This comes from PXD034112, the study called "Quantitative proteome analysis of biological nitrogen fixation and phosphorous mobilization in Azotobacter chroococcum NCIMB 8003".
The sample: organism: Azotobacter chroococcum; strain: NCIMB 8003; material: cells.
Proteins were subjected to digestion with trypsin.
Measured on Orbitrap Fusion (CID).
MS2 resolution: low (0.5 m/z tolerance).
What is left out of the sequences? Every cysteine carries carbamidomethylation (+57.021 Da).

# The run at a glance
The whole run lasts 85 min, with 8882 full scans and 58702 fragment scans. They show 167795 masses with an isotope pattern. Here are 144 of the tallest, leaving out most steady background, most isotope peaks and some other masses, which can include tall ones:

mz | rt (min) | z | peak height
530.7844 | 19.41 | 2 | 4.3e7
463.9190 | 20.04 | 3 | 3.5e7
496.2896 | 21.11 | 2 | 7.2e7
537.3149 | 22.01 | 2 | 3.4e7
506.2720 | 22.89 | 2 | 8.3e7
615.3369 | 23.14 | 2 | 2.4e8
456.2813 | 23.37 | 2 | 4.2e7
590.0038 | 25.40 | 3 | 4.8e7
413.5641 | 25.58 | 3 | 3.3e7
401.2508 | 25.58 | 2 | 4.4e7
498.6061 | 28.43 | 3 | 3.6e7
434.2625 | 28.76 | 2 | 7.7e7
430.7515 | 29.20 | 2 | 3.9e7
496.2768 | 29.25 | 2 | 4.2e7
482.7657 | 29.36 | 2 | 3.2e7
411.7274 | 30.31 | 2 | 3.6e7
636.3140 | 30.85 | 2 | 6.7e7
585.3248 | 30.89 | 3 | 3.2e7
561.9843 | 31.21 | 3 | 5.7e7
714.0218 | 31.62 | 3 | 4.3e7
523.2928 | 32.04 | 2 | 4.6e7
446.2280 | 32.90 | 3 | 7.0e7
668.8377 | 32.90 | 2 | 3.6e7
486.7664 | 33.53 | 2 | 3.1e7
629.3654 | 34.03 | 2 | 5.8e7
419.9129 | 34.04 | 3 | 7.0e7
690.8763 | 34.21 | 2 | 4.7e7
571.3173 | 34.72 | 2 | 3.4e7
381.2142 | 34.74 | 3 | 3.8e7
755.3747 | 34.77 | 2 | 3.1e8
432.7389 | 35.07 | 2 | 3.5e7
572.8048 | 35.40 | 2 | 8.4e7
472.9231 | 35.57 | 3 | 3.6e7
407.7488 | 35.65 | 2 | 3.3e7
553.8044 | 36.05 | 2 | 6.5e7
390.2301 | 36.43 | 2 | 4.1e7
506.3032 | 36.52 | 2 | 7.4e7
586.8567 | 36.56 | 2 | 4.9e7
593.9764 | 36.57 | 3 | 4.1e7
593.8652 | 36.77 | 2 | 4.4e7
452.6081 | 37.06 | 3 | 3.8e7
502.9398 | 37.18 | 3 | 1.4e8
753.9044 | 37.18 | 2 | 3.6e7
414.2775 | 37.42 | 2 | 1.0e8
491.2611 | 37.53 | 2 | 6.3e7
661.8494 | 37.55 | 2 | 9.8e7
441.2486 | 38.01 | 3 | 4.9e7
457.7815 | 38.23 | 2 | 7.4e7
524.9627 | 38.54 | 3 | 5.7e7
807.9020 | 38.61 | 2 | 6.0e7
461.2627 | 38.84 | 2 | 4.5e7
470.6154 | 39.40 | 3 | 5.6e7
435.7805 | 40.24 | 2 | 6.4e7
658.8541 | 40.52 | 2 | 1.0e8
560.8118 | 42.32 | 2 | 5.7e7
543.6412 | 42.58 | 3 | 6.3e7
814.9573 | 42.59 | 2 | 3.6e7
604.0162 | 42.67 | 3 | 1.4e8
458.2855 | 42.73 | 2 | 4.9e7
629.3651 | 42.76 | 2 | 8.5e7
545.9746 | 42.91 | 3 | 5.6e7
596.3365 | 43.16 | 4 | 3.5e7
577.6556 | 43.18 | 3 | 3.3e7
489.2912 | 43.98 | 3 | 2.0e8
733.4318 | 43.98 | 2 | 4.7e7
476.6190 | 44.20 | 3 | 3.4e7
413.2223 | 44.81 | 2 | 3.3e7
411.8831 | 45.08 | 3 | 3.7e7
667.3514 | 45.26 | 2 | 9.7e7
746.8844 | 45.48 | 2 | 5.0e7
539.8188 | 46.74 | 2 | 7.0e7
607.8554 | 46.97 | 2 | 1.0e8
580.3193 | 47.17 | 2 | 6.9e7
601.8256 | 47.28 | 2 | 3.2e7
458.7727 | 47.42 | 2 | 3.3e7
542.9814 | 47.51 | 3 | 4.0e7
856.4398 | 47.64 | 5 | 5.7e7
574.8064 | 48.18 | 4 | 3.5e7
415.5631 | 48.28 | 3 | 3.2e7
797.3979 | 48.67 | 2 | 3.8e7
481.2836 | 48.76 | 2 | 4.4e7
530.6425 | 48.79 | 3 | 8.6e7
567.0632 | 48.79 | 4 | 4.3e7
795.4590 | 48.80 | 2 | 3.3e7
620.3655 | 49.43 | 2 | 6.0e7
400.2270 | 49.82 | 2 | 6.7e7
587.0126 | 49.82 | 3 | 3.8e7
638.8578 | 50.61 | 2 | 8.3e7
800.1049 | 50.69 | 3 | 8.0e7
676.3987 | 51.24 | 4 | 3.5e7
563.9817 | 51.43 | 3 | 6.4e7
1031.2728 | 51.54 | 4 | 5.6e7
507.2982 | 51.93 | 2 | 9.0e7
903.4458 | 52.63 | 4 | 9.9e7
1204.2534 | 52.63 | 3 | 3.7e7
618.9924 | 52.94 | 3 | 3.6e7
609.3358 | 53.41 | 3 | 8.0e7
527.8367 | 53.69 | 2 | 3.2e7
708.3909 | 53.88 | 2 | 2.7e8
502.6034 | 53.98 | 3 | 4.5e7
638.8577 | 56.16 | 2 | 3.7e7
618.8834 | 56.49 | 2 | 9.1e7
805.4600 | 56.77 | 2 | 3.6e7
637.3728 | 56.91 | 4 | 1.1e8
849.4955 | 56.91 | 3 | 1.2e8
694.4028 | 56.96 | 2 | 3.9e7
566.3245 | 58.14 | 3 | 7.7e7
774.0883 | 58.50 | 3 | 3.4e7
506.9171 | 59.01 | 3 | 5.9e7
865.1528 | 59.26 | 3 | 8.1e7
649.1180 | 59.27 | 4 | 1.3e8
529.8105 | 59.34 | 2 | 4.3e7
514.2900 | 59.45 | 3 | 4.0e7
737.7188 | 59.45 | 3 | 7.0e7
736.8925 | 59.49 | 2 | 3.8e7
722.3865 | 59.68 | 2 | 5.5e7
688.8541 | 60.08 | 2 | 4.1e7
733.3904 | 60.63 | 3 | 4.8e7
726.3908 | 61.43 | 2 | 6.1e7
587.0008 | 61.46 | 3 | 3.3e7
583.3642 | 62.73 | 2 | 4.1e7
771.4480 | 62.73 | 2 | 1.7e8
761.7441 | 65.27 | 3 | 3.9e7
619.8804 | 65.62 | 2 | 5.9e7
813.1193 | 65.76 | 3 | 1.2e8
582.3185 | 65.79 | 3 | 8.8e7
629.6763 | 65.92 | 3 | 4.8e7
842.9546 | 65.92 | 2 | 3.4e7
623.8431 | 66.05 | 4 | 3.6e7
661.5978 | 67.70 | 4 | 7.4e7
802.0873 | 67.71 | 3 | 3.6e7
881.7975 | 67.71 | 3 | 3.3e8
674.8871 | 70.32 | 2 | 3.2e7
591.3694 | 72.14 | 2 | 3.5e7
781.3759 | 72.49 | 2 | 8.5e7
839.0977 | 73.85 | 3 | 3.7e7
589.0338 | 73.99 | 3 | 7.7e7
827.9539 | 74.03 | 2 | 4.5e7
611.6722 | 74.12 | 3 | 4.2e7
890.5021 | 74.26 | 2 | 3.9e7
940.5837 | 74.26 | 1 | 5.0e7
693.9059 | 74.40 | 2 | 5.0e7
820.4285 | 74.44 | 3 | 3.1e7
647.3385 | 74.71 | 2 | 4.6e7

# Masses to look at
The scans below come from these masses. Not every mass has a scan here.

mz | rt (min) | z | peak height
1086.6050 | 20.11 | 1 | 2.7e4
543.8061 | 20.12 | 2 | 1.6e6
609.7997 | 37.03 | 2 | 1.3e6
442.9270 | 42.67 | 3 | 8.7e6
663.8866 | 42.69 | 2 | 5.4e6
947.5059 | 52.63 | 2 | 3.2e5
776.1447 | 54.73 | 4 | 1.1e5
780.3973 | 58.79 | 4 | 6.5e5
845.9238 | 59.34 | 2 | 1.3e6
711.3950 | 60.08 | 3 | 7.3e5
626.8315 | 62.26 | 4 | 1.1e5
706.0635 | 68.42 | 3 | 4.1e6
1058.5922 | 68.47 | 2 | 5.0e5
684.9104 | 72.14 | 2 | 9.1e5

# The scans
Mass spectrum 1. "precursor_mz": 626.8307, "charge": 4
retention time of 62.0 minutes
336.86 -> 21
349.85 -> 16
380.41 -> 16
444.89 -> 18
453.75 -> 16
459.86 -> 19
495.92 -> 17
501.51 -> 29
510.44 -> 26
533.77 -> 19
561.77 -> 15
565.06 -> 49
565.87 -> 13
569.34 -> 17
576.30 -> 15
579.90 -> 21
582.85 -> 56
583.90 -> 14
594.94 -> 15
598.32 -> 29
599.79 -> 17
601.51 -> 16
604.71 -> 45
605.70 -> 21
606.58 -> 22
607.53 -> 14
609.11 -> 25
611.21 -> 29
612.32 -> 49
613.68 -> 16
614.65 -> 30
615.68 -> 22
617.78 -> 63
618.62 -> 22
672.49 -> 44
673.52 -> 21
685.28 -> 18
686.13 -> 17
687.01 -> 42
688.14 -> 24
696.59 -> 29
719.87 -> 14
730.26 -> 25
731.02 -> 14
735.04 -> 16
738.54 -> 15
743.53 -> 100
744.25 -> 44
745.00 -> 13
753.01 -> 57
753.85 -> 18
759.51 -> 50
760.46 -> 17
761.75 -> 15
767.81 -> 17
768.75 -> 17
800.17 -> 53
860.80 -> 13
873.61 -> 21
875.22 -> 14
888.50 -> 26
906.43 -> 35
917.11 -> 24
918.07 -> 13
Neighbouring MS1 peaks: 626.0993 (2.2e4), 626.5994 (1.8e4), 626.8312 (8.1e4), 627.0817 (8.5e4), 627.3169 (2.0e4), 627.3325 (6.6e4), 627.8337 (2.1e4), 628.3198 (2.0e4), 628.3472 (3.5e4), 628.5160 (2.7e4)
Fragment ions: 672.49 [y6] | 759.51 [y7] | 906.43 [y8] | 687.01 [b12(2+)] | 800.17 [b14(2+)] | 582.85 [b15(3+)] | 917.11 [b16(2+)] | 743.53 [b13(2+) or y20(3+)] | 873.61 [b7 or b15(2+)] | 673.52 [y6 13C] | 760.46 [y7 13C]
Best candidate: YLKDHDTSGLEILIM(ox)SPVEATR
Confidence in the match: 90%

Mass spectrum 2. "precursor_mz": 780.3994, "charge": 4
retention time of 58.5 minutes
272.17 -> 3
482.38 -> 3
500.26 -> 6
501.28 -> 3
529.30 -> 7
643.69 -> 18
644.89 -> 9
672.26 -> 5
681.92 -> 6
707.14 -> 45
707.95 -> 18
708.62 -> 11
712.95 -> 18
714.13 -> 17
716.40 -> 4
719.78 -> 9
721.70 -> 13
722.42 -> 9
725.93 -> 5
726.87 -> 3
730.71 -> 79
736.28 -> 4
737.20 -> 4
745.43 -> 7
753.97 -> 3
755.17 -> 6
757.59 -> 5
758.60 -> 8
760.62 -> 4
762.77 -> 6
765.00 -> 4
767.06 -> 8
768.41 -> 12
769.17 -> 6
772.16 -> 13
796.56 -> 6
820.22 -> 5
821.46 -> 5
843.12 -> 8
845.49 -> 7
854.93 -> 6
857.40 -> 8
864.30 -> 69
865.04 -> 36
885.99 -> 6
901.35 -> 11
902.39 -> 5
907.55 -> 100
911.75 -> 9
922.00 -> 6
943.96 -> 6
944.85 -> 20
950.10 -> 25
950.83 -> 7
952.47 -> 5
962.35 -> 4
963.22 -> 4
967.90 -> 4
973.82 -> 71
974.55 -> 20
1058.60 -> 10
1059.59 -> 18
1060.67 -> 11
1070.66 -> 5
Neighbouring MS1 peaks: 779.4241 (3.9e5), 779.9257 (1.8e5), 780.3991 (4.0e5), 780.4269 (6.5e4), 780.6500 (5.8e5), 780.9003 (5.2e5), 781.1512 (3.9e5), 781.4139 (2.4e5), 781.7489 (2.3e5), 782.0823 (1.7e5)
Fragment ions: none
Best candidate: unknown

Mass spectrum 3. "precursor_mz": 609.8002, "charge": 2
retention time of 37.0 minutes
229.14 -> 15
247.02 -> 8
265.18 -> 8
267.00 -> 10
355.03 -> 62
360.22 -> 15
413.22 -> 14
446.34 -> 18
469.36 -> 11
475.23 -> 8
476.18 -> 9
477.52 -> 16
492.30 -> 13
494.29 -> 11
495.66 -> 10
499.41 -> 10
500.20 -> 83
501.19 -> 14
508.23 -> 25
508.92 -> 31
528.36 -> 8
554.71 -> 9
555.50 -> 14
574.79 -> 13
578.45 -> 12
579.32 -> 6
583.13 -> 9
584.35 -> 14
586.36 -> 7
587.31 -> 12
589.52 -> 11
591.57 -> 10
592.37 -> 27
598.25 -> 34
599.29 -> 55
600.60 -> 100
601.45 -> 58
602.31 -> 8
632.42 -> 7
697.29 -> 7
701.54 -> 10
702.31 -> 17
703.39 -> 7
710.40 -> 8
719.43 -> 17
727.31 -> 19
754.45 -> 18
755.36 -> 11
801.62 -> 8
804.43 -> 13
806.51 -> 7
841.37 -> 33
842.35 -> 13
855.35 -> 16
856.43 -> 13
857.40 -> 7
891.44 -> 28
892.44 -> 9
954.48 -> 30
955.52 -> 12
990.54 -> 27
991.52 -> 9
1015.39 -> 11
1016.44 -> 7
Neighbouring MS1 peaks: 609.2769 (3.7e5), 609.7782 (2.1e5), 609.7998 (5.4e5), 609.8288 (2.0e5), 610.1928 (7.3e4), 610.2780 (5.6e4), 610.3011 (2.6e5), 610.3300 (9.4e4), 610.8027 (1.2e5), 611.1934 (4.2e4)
Fragment ions: 413.22 [y3] | 500.20 [y4] | 599.29 [y5] | 727.31 [y6] | 841.37 [y7] | 954.48 [y8] | 528.36 [y9(2+)] | 265.18 [b2] | 492.30 [b4] | 719.43 [b6] | 806.51 [b7] | 247.02 [b2-H2O] | 360.22 [b3-H2O] | 475.23 [b4-NH3] | 702.31 [b6-NH3] | 600.60 [precursor-H2O(2+)] | 501.19 [y4 13C] | 703.39 [b6-NH3 13C] | 842.35 [y7 13C] | 955.52 [y8 13C]
Best candidate: YTLNQVSEQH
Confidence in the match: 85%
Other possibilities: YTINQVSEQH (15%)
These differ only by I and L, which have the same mass.

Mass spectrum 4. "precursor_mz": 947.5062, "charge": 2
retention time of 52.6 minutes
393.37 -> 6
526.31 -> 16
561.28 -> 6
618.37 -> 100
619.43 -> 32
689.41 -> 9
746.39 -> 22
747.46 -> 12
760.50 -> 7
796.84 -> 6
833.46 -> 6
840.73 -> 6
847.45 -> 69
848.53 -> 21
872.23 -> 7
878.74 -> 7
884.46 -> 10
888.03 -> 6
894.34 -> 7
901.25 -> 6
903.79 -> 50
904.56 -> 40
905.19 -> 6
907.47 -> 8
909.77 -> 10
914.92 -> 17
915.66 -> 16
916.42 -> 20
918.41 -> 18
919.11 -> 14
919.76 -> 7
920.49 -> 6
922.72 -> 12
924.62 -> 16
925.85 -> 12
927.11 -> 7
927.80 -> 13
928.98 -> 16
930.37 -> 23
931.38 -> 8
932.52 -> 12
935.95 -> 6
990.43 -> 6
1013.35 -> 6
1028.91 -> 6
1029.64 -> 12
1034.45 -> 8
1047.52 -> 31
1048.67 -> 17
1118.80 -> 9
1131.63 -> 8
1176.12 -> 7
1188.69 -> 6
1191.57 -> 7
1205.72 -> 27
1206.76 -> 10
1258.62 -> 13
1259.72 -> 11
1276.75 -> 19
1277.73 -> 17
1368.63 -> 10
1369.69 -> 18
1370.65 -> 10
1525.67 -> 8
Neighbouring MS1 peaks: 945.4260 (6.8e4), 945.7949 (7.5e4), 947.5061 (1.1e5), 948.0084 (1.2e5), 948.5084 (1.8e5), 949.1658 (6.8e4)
Fragment ions: 393.37 [y3] | 618.37 [y5] | 746.39 [y6] | 1047.52 [y9] | 1205.72 [y11] | 1368.63 [y12] | 526.31 [b6] | 689.41 [b7] | 1276.75 [b13] | 1188.69 [y11-NH3] | 1131.63 [b12-NH3] | 1258.62 [b13-H2O] | 920.49 [a10] | 847.45 [y7 or b9] | 1029.64 [b11-H2O or y9-H2O] | 619.43 [y5 13C] | 747.46 [y6 13C] | 1048.67 [y9 13C] | 1206.76 [y11 13C] | 1259.72 [b13-H2O 13C] | 1277.73 [b13 13C]
Best candidate: VQAAGVYSATVTQPQAFR
Confidence in the match: 99%

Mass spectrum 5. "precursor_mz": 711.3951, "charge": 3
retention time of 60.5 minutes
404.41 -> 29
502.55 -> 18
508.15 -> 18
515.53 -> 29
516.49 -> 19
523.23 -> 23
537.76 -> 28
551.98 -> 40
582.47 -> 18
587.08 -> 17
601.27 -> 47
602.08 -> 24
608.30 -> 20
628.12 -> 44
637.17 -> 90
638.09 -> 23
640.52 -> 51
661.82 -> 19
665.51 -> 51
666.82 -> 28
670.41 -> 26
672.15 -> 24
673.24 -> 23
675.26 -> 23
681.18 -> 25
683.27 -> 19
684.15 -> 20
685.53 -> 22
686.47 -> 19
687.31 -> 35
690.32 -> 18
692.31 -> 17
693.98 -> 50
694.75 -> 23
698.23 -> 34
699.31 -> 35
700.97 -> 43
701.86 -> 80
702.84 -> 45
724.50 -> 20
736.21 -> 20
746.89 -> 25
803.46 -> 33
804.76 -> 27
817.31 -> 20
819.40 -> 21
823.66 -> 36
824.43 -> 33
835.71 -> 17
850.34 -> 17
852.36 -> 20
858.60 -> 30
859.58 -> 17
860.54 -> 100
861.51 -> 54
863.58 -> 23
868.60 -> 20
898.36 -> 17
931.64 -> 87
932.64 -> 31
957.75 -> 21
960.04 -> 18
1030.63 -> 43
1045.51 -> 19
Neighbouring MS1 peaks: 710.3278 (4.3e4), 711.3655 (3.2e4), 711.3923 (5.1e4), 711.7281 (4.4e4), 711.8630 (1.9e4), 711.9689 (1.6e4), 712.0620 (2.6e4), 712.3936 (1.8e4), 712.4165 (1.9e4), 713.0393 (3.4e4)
Fragment ions: 640.52 [y6] | 803.46 [y7] | 860.54 [y8] | 931.64 [y9] | 1030.63 [y10] | 551.98 [b10(2+)] | 601.27 [b11(2+)] | 637.17 [b12(2+)] | 665.51 [b13(2+)] | 746.89 [b14(2+)] | 687.31 [b6-NH3] | 852.36 [y16(2+) or b16(2+)] | 861.51 [y8 13C] | 932.64 [y9 13C]
Best candidate: GIEEQM(ox)KNGVVAGYPLIGLK
Confidence in the match: 45%
Other possibilities: GIEEQM(ox)KNGVVAGYPLLGLK (45%)
These differ only by I and L, which have the same mass.

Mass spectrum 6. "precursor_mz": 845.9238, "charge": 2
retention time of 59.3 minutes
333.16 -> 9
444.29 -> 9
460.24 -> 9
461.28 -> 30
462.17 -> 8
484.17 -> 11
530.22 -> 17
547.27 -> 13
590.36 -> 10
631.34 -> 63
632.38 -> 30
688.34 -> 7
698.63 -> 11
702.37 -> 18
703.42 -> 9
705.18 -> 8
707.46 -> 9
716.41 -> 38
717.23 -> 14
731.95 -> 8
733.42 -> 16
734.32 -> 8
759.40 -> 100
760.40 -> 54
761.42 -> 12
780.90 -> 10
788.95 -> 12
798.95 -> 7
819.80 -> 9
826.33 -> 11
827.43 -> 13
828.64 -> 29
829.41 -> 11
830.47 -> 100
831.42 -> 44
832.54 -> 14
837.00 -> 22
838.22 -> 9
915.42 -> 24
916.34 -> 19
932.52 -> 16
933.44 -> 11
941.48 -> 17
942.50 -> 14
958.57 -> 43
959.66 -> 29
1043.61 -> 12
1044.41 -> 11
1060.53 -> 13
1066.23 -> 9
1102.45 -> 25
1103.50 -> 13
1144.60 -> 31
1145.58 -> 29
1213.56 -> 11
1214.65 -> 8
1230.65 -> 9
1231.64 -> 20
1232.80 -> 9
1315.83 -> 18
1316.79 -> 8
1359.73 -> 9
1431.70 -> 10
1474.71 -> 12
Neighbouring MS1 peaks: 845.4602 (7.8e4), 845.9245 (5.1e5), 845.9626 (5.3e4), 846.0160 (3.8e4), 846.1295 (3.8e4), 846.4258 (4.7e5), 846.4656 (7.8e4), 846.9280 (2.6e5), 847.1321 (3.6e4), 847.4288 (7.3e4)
Fragment ions: 333.16 [y3] | 461.28 [y4] | 631.34 [y6] | 702.37 [y7] | 759.40 [y8] | 830.47 [y9] | 958.57 [y10] | 1144.60 [y11] | 547.27 [b5] | 733.42 [b6] | 932.52 [b8] | 1060.53 [b10] | 1230.65 [b12] | 444.29 [y4-NH3] | 941.48 [y10-NH3] | 530.22 [b5-NH3] | 915.42 [b8-NH3] | 1213.56 [b12-NH3] | 705.18 [a6] | 837.00 [precursor-H2O(2+)] | 462.17 [y4 13C] | 632.38 [y6 13C] | 703.42 [y7 13C] | 734.32 [b6 13C] | 760.40 [y8 13C] | 831.42 [y9 13C] | 933.44 [b8 13C] | 959.66 [y10 13C] | 1214.65 [b12-NH3 13C]
Best candidate: FLDGNWQAGAGIQDAK
Confidence in the match: 99%

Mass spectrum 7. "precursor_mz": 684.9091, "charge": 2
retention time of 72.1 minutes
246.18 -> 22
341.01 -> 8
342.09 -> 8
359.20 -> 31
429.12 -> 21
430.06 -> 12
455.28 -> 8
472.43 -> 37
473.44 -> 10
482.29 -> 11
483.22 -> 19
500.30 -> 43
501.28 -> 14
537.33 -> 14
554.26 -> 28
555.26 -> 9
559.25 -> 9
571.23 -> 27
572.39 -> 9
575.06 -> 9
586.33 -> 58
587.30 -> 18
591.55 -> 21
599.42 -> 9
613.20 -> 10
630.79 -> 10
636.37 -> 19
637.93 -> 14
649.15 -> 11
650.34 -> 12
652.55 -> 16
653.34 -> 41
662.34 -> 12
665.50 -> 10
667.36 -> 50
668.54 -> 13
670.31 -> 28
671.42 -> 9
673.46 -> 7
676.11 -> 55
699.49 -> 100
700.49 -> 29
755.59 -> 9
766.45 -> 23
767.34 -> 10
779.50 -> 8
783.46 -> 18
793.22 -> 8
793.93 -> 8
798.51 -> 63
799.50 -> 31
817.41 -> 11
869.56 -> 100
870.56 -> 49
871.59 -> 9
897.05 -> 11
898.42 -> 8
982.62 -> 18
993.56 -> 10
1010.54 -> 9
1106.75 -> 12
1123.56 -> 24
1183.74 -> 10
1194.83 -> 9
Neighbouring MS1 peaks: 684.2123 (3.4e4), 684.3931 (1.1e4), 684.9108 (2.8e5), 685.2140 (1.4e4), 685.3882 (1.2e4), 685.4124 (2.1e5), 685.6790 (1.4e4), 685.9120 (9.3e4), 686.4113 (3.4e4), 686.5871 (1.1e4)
Fragment ions: 246.18 [y2] | 359.20 [y3] | 472.43 [y4] | 586.33 [y5] | 699.49 [y6] | 798.51 [y7] | 869.56 [y8] | 982.62 [y9] | 1183.74 [y11] | 500.30 [b5] | 571.23 [b6] | 670.31 [b7] | 783.46 [b8] | 1010.54 [b10] | 1123.56 [b11] | 455.28 [y4-NH3] | 482.29 [b5-H2O] | 483.22 [b5-NH3] | 554.26 [b6-NH3] | 653.34 [b7-NH3] | 766.45 [b8-NH3] | 993.56 [b10-NH3] | 676.11 [precursor-H2O(2+)] | 473.44 [y4 13C] | 501.28 [b5 13C] | 555.26 [b6-NH3 13C] | 572.39 [b6 13C] | 587.30 [y5 13C] | 671.42 [b7 13C] | 700.49 [y6 13C] | 767.34 [b8-NH3 13C] | 799.50 [y7 13C] | 870.56 [y8 13C]
Best candidate: ANSNLAVLNLLAR
Confidence in the match: 99%

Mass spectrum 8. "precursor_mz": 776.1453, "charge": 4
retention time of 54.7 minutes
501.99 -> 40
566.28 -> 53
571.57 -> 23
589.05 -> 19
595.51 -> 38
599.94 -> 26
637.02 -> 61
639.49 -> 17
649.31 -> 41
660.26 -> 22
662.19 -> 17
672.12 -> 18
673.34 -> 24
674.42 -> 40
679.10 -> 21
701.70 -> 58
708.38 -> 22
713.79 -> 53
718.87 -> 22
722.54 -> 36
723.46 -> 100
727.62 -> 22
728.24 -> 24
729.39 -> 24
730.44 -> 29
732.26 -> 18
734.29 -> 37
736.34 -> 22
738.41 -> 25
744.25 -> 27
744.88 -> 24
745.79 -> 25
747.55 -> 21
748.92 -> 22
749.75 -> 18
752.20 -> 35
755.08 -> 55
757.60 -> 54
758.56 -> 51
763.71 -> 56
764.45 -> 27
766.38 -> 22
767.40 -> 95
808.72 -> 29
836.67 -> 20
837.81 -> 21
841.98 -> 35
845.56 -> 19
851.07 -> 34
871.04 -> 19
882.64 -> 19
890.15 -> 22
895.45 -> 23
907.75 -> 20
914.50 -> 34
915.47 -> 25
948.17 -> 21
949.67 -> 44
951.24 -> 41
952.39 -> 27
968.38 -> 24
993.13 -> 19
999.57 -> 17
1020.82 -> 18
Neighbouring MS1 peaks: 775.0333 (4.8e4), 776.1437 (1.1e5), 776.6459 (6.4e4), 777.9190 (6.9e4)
Fragment ions: 951.24 [y17(2+)] | 595.51 [b8] | 637.02 [b17(2+)] | 701.70 [b18(2+)]
Best candidate: AGGAPAGLPAPAAAGAAEMGSPVGNDQQQRDLR
Confidence in the match: 60%

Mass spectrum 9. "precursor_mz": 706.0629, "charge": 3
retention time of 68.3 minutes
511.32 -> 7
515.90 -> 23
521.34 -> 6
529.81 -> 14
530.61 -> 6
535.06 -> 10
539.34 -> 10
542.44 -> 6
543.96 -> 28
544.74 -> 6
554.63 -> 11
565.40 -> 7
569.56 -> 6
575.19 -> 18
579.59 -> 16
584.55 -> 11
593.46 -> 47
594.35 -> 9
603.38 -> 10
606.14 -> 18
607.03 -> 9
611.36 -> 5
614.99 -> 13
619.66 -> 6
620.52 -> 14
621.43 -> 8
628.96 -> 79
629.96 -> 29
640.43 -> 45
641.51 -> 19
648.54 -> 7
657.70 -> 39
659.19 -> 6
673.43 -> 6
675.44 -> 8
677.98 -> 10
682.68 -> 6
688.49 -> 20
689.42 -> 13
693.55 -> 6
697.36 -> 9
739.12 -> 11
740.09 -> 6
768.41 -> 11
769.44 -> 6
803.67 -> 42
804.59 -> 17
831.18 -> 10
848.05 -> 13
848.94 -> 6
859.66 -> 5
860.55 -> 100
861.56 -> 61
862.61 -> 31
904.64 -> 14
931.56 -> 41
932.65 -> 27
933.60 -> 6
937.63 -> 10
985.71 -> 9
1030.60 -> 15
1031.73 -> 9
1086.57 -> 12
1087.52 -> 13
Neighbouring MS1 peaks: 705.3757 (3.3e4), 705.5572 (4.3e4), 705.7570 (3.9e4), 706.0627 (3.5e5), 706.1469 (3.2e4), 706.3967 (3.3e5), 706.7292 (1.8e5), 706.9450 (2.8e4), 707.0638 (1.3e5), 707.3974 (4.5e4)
Fragment ions: 640.43 [y6] | 803.67 [y7] | 860.55 [y8] | 931.56 [y9] | 1030.60 [y10] | 515.90 [y10(2+)] | 565.40 [y11(2+)] | 1086.57 [b10] | 543.96 [b10(2+)] | 593.46 [b11(2+)] | 628.96 [b12(2+)] | 657.70 [b13(2+)] | 739.12 [b14(2+)] | 985.71 [b19(2+)] | 641.51 [y6 13C] | 804.59 [y7 13C] | 861.56 [y8 13C] | 932.65 [y9 13C] | 1031.73 [y10 13C]
Best candidate: GIEEQMKNGVVAGYPLIGLK
Confidence in the match: 45%
Other possibilities: GIEEQMKNGVVAGYPLLGLK (45%)
These differ only by I and L, which have the same mass.

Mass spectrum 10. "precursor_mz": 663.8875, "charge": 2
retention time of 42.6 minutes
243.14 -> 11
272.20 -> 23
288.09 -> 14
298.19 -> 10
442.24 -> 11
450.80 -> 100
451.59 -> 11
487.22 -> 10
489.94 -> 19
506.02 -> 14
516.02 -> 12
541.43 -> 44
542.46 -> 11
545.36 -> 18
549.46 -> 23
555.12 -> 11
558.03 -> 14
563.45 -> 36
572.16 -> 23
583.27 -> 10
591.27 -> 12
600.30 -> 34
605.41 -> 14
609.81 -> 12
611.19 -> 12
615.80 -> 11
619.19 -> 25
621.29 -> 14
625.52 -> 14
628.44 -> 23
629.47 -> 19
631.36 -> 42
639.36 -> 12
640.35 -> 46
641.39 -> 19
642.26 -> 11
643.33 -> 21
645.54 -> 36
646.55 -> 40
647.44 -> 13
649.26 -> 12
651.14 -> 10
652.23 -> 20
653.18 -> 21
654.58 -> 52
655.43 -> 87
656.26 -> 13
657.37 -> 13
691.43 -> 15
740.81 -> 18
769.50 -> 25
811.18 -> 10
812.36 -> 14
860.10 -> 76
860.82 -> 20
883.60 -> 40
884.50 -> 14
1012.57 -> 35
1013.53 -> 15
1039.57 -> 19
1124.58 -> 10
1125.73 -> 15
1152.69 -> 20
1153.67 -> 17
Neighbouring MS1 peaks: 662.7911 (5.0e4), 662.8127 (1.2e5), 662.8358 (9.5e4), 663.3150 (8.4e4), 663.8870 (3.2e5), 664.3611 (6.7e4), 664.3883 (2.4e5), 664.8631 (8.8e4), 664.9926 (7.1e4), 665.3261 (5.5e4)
Fragment ions: 450.80 [y7(2+)] | 572.16 [y9(2+)] | 628.44 [y10(2+)] | 298.19 [b3] | 541.43 [b5] | 769.50 [b7] | 883.60 [b8] | 1039.57 [b9] | 1152.69 [b10] | 1125.73 [y9-NH3] | 654.58 [precursor-H2O(2+)] | 542.46 [b5 13C] | 884.50 [b8 13C] | 1153.67 [b10 13C]
Best candidate: ALIENEVNRLR
Confidence in the match: 99%

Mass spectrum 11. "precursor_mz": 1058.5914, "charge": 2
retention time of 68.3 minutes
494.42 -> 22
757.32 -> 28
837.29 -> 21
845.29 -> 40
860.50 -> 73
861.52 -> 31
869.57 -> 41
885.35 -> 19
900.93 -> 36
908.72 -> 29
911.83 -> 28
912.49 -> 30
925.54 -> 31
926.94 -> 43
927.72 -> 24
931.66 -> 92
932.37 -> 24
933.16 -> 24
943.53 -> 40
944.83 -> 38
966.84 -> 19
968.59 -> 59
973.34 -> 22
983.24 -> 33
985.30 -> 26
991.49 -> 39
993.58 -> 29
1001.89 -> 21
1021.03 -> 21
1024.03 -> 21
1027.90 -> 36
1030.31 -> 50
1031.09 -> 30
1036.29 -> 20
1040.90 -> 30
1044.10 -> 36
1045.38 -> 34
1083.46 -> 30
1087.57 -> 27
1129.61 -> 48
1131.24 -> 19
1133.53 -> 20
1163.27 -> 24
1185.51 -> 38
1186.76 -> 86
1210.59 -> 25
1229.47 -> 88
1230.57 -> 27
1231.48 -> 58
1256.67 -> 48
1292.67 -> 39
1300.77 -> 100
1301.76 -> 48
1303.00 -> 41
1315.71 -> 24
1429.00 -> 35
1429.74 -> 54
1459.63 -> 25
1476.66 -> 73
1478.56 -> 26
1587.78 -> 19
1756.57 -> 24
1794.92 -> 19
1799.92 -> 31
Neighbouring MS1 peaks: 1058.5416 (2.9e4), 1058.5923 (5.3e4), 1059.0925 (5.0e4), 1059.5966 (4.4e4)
Fragment ions: 860.50 [y8] | 931.66 [y9] | 1129.61 [y11] | 1186.76 [y12] | 1300.77 [y13] | 1429.00 [y14] | 1185.51 [b11] | 1256.67 [b12] | 1476.66 [b14] | 1799.92 [b17] | 1021.03 [y19-H2O(2+)] | 912.49 [b8-H2O] | 1459.63 [b14-NH3] | 1030.31 [y19(2+) or y10] | 861.52 [y8 13C] | 1301.76 [y13 13C]
Best candidate: GIEEQMKNGVVAGYPLIGLK
Confidence in the match: 50%
Other possibilities: GIEEQMKNGVVAGYPLLGLK (50%)
These differ only by I and L, which have the same mass.

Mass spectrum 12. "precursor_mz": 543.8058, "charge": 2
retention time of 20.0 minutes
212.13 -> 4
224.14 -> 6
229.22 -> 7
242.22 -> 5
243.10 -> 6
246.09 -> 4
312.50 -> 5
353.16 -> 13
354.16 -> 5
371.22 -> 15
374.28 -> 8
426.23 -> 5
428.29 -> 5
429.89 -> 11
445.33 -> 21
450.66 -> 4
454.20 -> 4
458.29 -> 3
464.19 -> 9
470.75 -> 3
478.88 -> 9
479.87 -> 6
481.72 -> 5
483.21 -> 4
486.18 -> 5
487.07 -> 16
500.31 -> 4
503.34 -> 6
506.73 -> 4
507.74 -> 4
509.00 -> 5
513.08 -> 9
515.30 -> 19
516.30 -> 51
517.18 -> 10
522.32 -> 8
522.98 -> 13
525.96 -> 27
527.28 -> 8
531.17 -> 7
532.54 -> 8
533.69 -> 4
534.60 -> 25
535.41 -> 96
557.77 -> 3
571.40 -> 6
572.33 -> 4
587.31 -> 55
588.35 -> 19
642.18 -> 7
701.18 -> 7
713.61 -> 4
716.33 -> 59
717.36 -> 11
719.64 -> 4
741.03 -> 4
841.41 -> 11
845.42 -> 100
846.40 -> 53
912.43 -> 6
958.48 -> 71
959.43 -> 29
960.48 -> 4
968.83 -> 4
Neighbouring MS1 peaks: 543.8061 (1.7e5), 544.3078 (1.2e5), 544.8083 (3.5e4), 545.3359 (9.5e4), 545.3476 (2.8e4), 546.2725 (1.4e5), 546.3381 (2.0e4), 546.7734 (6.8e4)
Fragment ions: 246.09 [y2] | 374.28 [y3] | 445.33 [y4] | 516.30 [y5] | 587.31 [y6] | 716.33 [y7] | 845.42 [y8] | 958.48 [y9] | 242.22 [b2] | 371.22 [b3] | 500.31 [b4] | 571.40 [b5] | 841.41 [b8] | 912.43 [b9] | 428.29 [y4-NH3] | 224.14 [b2-H2O] | 353.16 [b3-H2O] | 483.21 [b4-NH3] | 534.60 [precursor-H2O(2+)] | 517.18 [y5 13C] | 588.35 [y6 13C] | 717.36 [y7 13C] | 846.40 [y8 13C] | 959.43 [y9 13C]
Best candidate: KLEEAAAQAR
Confidence in the match: 99%

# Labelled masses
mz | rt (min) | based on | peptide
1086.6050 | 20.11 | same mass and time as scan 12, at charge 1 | KLEEAAAQAR
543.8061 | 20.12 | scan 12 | KLEEAAAQAR
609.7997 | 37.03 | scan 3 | YTLNQVSEQH
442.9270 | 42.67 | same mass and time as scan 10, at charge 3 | ALIENEVNRLR
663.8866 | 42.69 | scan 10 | ALIENEVNRLR
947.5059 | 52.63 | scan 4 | VQAAGVYSATVTQPQAFR
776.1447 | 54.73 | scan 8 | AGGAPAGLPAPAAAGAAEMGSPVGNDQQQRDLR (uncertain)
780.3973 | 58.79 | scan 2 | unassigned
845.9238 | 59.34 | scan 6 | FLDGNWQAGAGIQDAK
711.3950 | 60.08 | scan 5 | GIEEQM(ox)KNGVVAGYPLIGLK (I or L uncertain)
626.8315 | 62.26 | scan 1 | YLKDHDTSGLEILIM(ox)SPVEATR
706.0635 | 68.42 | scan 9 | GIEEQMKNGVVAGYPLIGLK (I or L uncertain)
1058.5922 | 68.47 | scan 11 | GIEEQMKNGVVAGYPLIGLK (I or L uncertain)
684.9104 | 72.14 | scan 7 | ANSNLAVLNLLAR